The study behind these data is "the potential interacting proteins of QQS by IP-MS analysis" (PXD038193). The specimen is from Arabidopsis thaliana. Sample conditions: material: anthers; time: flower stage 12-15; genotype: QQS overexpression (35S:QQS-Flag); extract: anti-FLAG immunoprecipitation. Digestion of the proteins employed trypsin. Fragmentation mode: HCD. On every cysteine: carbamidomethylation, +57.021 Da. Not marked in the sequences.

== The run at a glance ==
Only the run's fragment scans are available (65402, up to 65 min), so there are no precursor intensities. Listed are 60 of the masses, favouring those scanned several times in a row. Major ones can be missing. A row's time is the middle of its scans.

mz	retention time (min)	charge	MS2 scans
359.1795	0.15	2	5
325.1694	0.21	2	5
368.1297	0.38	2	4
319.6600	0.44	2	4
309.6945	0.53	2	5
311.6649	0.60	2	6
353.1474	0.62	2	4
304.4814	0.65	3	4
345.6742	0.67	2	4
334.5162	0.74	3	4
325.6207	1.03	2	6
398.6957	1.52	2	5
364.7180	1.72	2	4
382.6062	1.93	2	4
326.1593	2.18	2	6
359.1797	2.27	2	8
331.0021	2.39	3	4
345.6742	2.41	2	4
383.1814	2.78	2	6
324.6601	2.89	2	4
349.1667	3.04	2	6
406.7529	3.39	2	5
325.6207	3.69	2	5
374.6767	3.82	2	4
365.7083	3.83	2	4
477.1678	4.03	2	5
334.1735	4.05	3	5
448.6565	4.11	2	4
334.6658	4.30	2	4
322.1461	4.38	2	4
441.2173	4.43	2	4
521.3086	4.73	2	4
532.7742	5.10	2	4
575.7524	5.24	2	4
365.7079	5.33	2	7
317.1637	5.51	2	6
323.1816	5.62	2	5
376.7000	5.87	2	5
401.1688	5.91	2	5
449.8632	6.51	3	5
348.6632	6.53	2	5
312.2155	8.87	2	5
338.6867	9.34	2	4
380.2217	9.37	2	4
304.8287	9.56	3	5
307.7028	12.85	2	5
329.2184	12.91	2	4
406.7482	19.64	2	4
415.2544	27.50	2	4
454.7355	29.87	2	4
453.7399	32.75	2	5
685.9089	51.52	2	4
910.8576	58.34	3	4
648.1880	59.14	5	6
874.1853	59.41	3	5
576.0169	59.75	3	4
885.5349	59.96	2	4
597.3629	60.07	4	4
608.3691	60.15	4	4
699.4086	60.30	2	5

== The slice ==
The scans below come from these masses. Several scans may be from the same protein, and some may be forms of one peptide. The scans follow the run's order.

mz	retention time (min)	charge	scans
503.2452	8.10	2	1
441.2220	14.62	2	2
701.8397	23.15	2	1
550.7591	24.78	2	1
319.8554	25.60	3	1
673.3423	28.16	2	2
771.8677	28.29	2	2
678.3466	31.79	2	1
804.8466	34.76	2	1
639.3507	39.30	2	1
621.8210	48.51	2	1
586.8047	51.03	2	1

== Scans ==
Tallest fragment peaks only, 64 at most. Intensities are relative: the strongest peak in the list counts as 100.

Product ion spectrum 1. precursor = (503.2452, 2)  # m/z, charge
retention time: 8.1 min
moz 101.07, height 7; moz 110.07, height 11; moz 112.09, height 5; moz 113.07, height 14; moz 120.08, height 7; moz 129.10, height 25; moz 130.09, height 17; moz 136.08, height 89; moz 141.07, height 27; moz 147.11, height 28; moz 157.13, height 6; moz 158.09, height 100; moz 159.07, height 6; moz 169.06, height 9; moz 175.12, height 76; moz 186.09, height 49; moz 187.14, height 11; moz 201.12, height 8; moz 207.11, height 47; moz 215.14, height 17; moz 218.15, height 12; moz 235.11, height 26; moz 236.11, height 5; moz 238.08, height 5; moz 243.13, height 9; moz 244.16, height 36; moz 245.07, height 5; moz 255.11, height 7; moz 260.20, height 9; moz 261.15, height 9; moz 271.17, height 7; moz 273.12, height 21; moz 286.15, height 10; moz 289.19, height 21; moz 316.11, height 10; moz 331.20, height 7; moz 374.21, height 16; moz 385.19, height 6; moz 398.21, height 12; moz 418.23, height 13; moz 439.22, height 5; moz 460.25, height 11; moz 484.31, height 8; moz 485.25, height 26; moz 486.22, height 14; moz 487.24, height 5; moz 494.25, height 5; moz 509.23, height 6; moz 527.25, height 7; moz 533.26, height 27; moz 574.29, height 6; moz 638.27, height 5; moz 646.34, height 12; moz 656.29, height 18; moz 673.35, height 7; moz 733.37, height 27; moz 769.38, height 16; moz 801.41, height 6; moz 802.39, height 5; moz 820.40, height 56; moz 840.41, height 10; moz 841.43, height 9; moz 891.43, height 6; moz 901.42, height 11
Ions assigned: y1 +K (147.11), y2 +A (218.15), y3 +A (289.19), y4 +E (418.23), y5 +D (533.26), y6 +I (646.34), y7 +S (733.37), y8 +S (820.40), b2 +NA (186.09), b3 +S (273.12), y1-H2O (129.10), y1-NH3 (130.09), y2-NH3 (201.12), y3-H2O (271.17), y8-H2O (802.39), b2-NH3 (169.06), b3-H2O (255.11), a2 (158.09), int. DEA (316.11)
Candidate peptides: {"NASSIDEAAK": "near certain, 99%"}

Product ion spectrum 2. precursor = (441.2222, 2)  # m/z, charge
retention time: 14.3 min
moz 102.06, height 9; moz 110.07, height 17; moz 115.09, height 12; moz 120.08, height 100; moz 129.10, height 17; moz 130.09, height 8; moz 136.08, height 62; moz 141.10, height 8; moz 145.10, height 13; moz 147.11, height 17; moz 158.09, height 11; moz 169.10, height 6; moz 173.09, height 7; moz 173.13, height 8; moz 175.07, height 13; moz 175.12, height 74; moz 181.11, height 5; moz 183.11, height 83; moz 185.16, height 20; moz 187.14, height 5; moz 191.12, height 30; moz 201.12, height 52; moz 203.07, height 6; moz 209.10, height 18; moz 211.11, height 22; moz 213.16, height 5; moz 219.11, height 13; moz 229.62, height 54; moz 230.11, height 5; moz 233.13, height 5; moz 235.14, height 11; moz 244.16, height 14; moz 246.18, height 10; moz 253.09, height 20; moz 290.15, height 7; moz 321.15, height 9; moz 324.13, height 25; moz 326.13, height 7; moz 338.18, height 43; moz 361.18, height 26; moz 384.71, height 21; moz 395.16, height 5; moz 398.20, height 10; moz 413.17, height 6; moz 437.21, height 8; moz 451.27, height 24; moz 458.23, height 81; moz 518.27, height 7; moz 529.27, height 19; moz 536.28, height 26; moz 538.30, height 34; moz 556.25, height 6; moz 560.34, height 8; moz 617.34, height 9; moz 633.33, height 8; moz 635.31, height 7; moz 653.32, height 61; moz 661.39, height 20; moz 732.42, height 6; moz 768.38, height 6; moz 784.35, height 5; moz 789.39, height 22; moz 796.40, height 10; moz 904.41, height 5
Ions assigned: y1 +R (175.12), y2 +Y (338.18), y3 +L (451.27), y4 +S (538.30), y5 +D (653.32), y1-NH3 (158.09), y2-NH3 (321.15), y5-H2O (635.31), b2-H2O (211.11), b3-H2O (326.13), b4-H2O (413.17), a1 (102.06), a2 (201.12), imm Y (136.08)
Candidate peptides: {"EVDSLYR": "near certain, 99%"}

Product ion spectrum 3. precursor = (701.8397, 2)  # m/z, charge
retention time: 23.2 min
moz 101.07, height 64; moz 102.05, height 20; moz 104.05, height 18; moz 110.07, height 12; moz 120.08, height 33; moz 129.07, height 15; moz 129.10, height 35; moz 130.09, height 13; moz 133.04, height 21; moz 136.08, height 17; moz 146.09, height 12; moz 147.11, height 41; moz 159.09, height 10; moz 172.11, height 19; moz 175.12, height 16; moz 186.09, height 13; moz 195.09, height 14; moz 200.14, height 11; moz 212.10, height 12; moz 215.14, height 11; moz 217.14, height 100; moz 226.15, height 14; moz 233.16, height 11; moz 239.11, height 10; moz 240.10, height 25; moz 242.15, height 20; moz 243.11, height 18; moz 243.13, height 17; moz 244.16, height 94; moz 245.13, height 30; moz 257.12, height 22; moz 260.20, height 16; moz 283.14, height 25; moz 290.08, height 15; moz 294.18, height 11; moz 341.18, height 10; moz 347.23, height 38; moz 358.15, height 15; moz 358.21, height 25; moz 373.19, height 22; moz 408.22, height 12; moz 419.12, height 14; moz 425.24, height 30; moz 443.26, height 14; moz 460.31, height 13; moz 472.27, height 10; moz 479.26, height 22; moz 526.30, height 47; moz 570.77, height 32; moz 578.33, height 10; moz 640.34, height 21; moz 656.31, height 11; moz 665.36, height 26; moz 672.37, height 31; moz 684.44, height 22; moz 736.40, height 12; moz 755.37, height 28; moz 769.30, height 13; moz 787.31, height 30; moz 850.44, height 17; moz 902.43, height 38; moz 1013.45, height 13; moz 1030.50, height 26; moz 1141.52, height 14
Ions assigned: y1 +K (147.11), y2 +P (244.16), y3 +N (358.21), y5 +PA (526.30), y6 +N (640.34), y7 +D (755.37), y8 +F (902.43), y9 +Q (1030.50), b2 +ML (245.13), b3 +Q (373.19), y1-H2O (129.10), y1-NH3 (130.09), y2-H2O (226.15), y3-NH3 (341.18), y10-H2O^2 (570.77), a2 (217.14), int. AN (186.09), int. NP (212.10), int. LQ (242.15), int. QQ (257.12), int. NPA (283.14), imm Q (101.07), imm M (104.05), imm F (120.08)
Candidate peptides: {"MLQQFDNPANPK": "near certain, 99%"}

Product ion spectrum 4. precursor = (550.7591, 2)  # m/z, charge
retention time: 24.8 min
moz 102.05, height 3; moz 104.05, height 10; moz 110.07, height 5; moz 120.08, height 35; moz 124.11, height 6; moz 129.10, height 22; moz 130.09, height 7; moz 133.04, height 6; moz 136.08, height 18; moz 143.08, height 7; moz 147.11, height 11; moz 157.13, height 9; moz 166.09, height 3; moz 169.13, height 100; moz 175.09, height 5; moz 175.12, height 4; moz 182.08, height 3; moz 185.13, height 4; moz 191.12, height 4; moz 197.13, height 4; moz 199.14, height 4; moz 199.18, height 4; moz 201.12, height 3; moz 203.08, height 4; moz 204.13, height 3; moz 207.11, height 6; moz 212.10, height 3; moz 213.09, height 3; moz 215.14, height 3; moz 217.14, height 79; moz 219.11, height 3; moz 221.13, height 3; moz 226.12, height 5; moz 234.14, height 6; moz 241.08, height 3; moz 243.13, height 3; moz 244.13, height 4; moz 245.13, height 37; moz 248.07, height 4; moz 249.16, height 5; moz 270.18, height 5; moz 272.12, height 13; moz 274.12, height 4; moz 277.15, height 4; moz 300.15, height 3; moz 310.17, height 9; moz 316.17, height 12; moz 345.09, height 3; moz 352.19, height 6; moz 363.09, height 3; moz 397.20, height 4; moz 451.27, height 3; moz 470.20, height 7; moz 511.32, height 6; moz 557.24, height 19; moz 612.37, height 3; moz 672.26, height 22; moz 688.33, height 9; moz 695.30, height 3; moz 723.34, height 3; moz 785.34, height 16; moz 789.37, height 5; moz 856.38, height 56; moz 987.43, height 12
Ions assigned: y1 +K (147.11), y2 +Y (310.17), y3 +C (470.20), y4 +S (557.24), y5 +D (672.26), y6 +L (785.34), y7 +A (856.38), y8 +M (987.43), b2 +LM (245.13), b3 +A (316.17), y1-H2O (129.10), y1-NH3 (130.09), a2 (217.14), int. AL-CO (157.13), int. MA-CO (175.09), int. AL (185.13), int. MA (203.08), int. SC (248.07), int. ALD (300.15), int. DSC-H2O (345.09), int. DSC (363.09), imm M (104.05), imm C(cam) (133.04), imm Y (136.08)
Candidate peptides: {"LMALDSCYK": "near certain, 99%"}

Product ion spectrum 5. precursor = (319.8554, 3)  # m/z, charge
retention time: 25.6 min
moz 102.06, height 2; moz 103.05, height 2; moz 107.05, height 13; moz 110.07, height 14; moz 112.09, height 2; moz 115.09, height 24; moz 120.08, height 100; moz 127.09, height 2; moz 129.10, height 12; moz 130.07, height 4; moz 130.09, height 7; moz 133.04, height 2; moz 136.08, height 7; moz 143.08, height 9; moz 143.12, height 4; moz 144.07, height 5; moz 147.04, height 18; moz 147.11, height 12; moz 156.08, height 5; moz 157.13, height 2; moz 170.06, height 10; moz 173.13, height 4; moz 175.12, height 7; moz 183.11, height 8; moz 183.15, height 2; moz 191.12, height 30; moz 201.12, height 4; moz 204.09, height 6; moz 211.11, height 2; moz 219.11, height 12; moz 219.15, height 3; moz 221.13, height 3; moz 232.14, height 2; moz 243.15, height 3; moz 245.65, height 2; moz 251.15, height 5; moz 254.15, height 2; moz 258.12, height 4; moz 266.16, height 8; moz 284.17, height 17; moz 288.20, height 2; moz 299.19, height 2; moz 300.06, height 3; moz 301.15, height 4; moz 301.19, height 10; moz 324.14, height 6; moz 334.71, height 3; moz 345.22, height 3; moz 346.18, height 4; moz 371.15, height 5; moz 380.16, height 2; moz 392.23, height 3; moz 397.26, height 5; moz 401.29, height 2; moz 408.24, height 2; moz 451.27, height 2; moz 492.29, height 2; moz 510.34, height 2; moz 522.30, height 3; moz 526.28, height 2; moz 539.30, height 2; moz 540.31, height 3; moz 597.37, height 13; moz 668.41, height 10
Ions assigned: y1 +K (147.11), y2 +H (284.17), y3 +I (397.26), y4 +L (510.34), y5 +S (597.37), y5^2 (299.19), y6 +A (668.41), y6^2 (334.71), y7^2 +F (408.24), b2 +AA (143.08), y1-H2O (129.10), y1-NH3 (130.09), y2-H2O (266.16), a2 (115.09), int. SL-CO (173.13), int. SL-H2O (183.11), int. AF-CO (191.12), int. SL (201.12), int. AF (219.11), int. IH (251.15), int. SLIH (451.27), imm H (110.07), imm F (120.08)
Candidate peptides: {"AAFASLIHK": "near certain, 99%"}

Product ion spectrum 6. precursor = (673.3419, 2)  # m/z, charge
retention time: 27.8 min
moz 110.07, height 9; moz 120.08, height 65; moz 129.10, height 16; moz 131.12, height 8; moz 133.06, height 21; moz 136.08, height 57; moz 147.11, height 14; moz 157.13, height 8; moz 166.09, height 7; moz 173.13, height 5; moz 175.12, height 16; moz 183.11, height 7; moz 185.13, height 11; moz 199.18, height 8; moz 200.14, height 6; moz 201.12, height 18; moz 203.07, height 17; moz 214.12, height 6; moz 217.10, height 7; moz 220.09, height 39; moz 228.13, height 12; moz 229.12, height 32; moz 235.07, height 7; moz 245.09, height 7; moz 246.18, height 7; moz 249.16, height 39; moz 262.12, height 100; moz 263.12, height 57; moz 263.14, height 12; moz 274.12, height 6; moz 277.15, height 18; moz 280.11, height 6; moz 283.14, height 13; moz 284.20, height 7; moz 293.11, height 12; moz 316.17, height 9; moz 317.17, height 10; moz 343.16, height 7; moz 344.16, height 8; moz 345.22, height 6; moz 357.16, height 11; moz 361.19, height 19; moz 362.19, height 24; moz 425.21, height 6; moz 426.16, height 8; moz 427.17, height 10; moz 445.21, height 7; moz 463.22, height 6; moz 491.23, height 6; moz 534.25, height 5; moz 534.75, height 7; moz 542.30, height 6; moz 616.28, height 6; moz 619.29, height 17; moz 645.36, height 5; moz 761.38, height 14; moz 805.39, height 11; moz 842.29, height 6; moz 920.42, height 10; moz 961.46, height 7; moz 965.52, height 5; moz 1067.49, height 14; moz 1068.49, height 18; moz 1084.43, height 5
Ions assigned: y1 +N (133.06), y2 +S (220.09), y7 (761.38), b2 +LN (228.13), b3 +D (343.16), y2-NH3 (203.07), a2 (200.14), imm F (120.08)
Candidate peptides: {"LNDNKPPFSISN": "likely, 70%", "something else": "long shot, 30%"}

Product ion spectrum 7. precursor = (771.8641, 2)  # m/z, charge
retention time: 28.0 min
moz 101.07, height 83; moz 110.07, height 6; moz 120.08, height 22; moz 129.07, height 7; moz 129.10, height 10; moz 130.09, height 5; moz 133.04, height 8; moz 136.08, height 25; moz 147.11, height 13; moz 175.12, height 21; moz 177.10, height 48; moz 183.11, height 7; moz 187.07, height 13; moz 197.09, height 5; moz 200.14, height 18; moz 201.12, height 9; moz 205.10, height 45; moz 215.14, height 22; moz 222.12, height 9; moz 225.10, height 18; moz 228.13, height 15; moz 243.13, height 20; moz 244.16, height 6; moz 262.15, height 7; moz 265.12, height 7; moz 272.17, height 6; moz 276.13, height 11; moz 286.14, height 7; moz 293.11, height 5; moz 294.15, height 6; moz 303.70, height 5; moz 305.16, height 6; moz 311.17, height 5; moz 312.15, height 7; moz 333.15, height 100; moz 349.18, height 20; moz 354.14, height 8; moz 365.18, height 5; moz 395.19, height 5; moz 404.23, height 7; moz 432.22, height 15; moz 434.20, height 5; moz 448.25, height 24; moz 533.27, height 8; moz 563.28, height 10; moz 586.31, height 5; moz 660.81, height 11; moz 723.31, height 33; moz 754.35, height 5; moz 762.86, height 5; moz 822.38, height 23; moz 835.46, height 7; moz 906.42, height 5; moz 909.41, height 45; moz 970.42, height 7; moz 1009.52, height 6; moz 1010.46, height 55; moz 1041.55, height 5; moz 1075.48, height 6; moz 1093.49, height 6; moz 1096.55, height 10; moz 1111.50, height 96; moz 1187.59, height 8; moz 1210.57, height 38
Ions assigned: y1 +R (175.12), y2 +S (262.15), y3 +S (349.18), y4 +V (448.25), y5 +D (563.28), y6 +C (723.31), y7 +V (822.38), y8 +S (909.41), y9 +T (1010.46), y10 +T (1111.50), y11 +V (1210.57), b2 +GF (205.10), b3 +Q (333.15), b4 +V (432.22), b5 +T (533.27), y10-H2O (1093.49), y12-H2O^2 (660.81), a2 (177.10), a3 (305.16), a4 (404.23), precursor-H2O^2 (762.86), int. VT-H2O (183.11), int. QV-CO (200.14), int. VT (201.12), int. QV (228.13), int. FQ (276.13), imm Q (101.07), imm F (120.08), imm C(cam) (133.04)
Candidate peptides: {"GFQVTTSVCDVSSR": "near certain, 99%"}

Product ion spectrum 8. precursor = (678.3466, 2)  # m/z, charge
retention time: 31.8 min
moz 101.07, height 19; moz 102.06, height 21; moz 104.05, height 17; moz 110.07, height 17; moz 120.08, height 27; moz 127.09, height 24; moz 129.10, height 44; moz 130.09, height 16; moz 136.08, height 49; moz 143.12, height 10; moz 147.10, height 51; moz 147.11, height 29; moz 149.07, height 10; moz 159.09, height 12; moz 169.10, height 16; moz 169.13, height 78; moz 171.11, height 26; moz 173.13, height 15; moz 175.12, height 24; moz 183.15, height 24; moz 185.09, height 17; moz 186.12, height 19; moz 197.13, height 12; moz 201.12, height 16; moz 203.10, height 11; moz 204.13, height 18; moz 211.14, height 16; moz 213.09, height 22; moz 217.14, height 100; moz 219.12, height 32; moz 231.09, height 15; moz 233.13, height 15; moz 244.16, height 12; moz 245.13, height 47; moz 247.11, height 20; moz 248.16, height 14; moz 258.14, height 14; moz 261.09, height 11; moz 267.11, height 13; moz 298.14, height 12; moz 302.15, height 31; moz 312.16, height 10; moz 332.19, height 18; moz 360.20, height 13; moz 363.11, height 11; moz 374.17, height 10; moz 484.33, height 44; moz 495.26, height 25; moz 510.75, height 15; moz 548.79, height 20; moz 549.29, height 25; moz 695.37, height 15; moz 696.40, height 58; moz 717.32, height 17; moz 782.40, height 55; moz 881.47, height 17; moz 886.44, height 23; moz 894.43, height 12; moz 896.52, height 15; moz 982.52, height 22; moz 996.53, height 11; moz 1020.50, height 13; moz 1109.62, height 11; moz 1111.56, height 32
Ions assigned: y1 +K (147.11), y2 +G (204.13), y3 +Q (332.19), y4 +Y (495.26), y6 +SL (695.37), y7 +S (782.40), y8 +V (881.47), y9 +T (982.52), y10 +E (1111.56), b2 +LM (245.13), b3 +E (374.17), y1-H2O (129.10), y1-NH3 (130.09), y2-H2O (186.12), a2 (217.14), imm Q (101.07), imm E (102.06), imm M (104.05), imm Y (136.08)
Candidate peptides: {"LMETVSSLYQGK": "near certain, 99%"}

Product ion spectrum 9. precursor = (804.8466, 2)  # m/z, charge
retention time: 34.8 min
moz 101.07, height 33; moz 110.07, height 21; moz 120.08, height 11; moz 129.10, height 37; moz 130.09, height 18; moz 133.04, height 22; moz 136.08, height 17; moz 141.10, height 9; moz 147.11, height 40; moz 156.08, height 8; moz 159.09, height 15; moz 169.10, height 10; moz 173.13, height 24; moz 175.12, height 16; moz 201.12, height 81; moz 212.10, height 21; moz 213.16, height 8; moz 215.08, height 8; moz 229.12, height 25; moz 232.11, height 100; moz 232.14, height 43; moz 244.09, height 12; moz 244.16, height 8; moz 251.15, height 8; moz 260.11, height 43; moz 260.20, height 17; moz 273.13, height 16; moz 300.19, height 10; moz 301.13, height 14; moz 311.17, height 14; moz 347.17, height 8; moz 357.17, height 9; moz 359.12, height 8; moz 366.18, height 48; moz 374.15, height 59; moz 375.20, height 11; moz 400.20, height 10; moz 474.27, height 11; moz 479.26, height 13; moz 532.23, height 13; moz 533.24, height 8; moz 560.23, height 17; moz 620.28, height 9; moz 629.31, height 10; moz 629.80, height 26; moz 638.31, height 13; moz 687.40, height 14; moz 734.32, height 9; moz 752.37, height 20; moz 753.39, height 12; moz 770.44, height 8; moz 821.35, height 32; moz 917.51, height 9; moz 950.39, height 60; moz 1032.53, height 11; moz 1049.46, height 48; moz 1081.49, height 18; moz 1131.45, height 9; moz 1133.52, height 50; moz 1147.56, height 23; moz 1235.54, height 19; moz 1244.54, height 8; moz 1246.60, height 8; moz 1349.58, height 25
Ions assigned: y1 +R (175.12), y2 +G (232.14), y3 +D (347.17), y4 +W (533.24), y5 +S (620.28), y6 +N (734.32), y7 +S (821.35), y8 +E (950.39), y9 +V (1049.46), y10 +W (1235.54), y11 +N (1349.58), b2 +CV (260.11), b3 +N (374.15), b4 +W (560.23), a1 (133.04), a2 (232.11), a4 (532.23), int. VNW (400.20), imm W (159.09)
Candidate peptides: {"CVNWVESNSWDGR": "near certain, 99%"}

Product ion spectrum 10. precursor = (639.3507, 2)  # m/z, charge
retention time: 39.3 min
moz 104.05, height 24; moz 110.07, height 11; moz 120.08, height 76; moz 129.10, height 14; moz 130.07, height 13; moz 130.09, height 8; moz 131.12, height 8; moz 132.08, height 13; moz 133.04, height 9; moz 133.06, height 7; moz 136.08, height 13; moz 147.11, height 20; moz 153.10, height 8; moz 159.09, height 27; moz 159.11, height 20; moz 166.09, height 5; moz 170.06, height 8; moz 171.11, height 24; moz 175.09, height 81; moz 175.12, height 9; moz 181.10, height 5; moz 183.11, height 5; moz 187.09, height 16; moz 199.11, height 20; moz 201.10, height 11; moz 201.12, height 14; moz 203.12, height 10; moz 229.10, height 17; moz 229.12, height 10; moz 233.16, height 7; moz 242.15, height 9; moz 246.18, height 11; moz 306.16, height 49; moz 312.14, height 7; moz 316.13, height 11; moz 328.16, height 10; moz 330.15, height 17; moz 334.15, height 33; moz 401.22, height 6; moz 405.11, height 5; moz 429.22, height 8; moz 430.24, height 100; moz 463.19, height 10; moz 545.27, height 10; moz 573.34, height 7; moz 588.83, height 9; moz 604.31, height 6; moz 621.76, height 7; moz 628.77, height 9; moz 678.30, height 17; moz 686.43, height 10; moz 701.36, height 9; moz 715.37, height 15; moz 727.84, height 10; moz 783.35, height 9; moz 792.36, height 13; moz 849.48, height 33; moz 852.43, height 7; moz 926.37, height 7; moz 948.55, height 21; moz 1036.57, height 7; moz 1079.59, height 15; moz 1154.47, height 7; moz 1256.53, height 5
Ions assigned: y1 +K (147.11), y2 +V (246.18), y5 +NNV (573.34), y6 +L (686.43), y7 +Y (849.48), y8 +V (948.55), y9 +M (1079.59), y10^2 +P (588.83), b2 +TP (199.11), b3 +M (330.15), b4 +V (429.22), y1-H2O (129.10), y1-NH3 (130.09), b2-H2O (181.10), b3-H2O (312.14), a2 (171.11), a4 (401.22), int. PMVYL (604.31), imm M (104.05), imm Y (136.08)
Candidate peptides: {"TPMVYLNNVVK": "near certain, 99%"}
Likely also present: FWEVVCDEHGIDPTGR, charge 3, m/z 639.62; its peaks: y1 (175.12), b2 (334.15), y4 (430.24), b3 (463.19), y5 (545.27), y7 (715.37), y8 (852.43), y11 (1256.53)

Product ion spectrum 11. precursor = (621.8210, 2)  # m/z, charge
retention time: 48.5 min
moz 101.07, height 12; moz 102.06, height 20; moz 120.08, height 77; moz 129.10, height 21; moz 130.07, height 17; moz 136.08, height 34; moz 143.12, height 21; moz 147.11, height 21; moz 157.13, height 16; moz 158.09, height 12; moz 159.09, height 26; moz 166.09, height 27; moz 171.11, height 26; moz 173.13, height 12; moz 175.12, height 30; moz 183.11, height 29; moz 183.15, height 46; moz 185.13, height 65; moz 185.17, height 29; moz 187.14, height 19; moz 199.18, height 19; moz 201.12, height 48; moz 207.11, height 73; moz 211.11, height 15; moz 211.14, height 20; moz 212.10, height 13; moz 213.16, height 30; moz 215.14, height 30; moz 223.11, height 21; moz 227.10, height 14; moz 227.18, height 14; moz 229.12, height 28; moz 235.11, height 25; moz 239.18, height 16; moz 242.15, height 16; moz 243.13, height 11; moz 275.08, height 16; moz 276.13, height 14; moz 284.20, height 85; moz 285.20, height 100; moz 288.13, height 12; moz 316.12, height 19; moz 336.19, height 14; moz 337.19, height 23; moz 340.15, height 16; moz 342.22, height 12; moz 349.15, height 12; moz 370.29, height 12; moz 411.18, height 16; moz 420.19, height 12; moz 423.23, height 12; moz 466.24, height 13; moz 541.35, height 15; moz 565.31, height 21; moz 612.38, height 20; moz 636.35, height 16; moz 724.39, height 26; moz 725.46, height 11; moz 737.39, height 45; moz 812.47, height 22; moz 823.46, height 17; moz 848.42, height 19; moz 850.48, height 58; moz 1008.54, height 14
Ions assigned: y1 +K (147.11), y3 +FE (423.23), y6 +TSL (724.39), y7 +V (823.46), y9 +NA (1008.54), b2 +SF (235.11), b3 +N (349.15), b4 +A (420.19), y1-H2O (129.10), a2 (207.11), imm E (102.06), imm F (120.08)
Candidate peptides: {"SFNAVTSLFEK": "near certain, 99%"}

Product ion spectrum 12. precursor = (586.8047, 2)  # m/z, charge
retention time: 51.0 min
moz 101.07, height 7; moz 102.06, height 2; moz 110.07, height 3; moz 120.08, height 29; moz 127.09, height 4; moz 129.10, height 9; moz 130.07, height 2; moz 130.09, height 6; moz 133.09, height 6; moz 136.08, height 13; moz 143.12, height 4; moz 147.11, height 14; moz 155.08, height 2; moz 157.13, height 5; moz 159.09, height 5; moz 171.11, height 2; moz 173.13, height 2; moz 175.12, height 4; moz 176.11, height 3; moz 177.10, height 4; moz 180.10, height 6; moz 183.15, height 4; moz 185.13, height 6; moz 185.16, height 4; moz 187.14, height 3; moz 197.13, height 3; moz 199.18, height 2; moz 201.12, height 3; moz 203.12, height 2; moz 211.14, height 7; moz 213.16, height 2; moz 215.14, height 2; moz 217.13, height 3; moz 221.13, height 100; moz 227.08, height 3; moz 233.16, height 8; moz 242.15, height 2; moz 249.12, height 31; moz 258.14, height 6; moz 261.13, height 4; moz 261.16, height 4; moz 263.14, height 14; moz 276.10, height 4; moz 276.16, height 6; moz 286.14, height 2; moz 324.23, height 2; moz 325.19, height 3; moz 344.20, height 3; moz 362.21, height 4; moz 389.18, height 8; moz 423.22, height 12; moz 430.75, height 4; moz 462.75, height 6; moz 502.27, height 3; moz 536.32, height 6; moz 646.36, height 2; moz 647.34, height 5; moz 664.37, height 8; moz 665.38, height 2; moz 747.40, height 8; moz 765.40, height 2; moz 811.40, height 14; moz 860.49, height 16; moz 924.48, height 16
Ions assigned: y1 +K (147.11), y2 +E (276.16), y3 +F (423.22), y5 +QL (664.37), y6 +M(ox) (811.40), y7 +L (924.48), y7^2 (462.75), b2 +TF (249.12), b3 +L (362.21), y1-H2O (129.10), y1-NH3 (130.09), y2-H2O (258.14), y5-H2O (646.36), y5-NH3 (647.34), y6-CH4SO (747.40), y7-CH4SO (860.49), y7-CH4SO^2 (430.75), b3-H2O (344.20), a2 (221.13), int. FL-CO (233.16), int. QL (242.15), int. LM(ox) (261.13), int. FL (261.16), int. M(ox)Q (276.10), int. LM(ox)Q (389.18), int. LM(ox)QL (502.27), imm Q (101.07), imm E (102.06), imm F (120.08)
Candidate peptides: {"TFLM(ox)QLFEK": "near certain, 99%"}

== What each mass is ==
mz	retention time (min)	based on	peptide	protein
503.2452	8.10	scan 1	NASSIDEAAK	HMGS
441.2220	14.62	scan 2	EVDSLYR	HMGS
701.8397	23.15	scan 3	MLQQFDNPANPK	OASB (or a close relative)
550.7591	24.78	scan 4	LMALDSCYK	HMGS
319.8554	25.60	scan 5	AAFASLIHK	HMGS
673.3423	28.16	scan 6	LNDNKPPFSISN (uncertain)	HMGS, if the peptide is right
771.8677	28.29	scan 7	GFQVTTSVCDVSSR	SAG13 (or a close relative)
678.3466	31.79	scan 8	LMETVSSLYQGK	SAG13
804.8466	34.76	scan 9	CVNWVESNSWDGR	HMGS
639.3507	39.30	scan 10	TPMVYLNNVVK	OASB
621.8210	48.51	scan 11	SFNAVTSLFEK	HMGS
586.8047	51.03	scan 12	TFLM(ox)QLFEK	HMGS

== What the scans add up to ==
- Scans 1, 2, 4, 5, 9, 11 and 12: 7 peptides of Hydroxymethylglutaryl-CoA synthase (HMGS, P54873). These scans cover residues 57-67, 94-102, 127-139, 214-222, 269-278, 334-342 and 439-445 of its 461 residues. Scan 6 may belong here too.
- Scans 3 and 10: 2 peptides of Cysteine synthase, chloroplastic/chromoplastic (OASB, P47999). These scans cover residues 86-96 and 214-225 of its 392 residues. 1 of the peptides could also come from a close relative.
- Scans 7 and 8: 2 peptides of Senescence-associated protein 13 (SAG13, Q9ZW18). These scans cover residues 65-78 and 84-95 of its 269 residues. 1 of the peptides could also come from a close relative.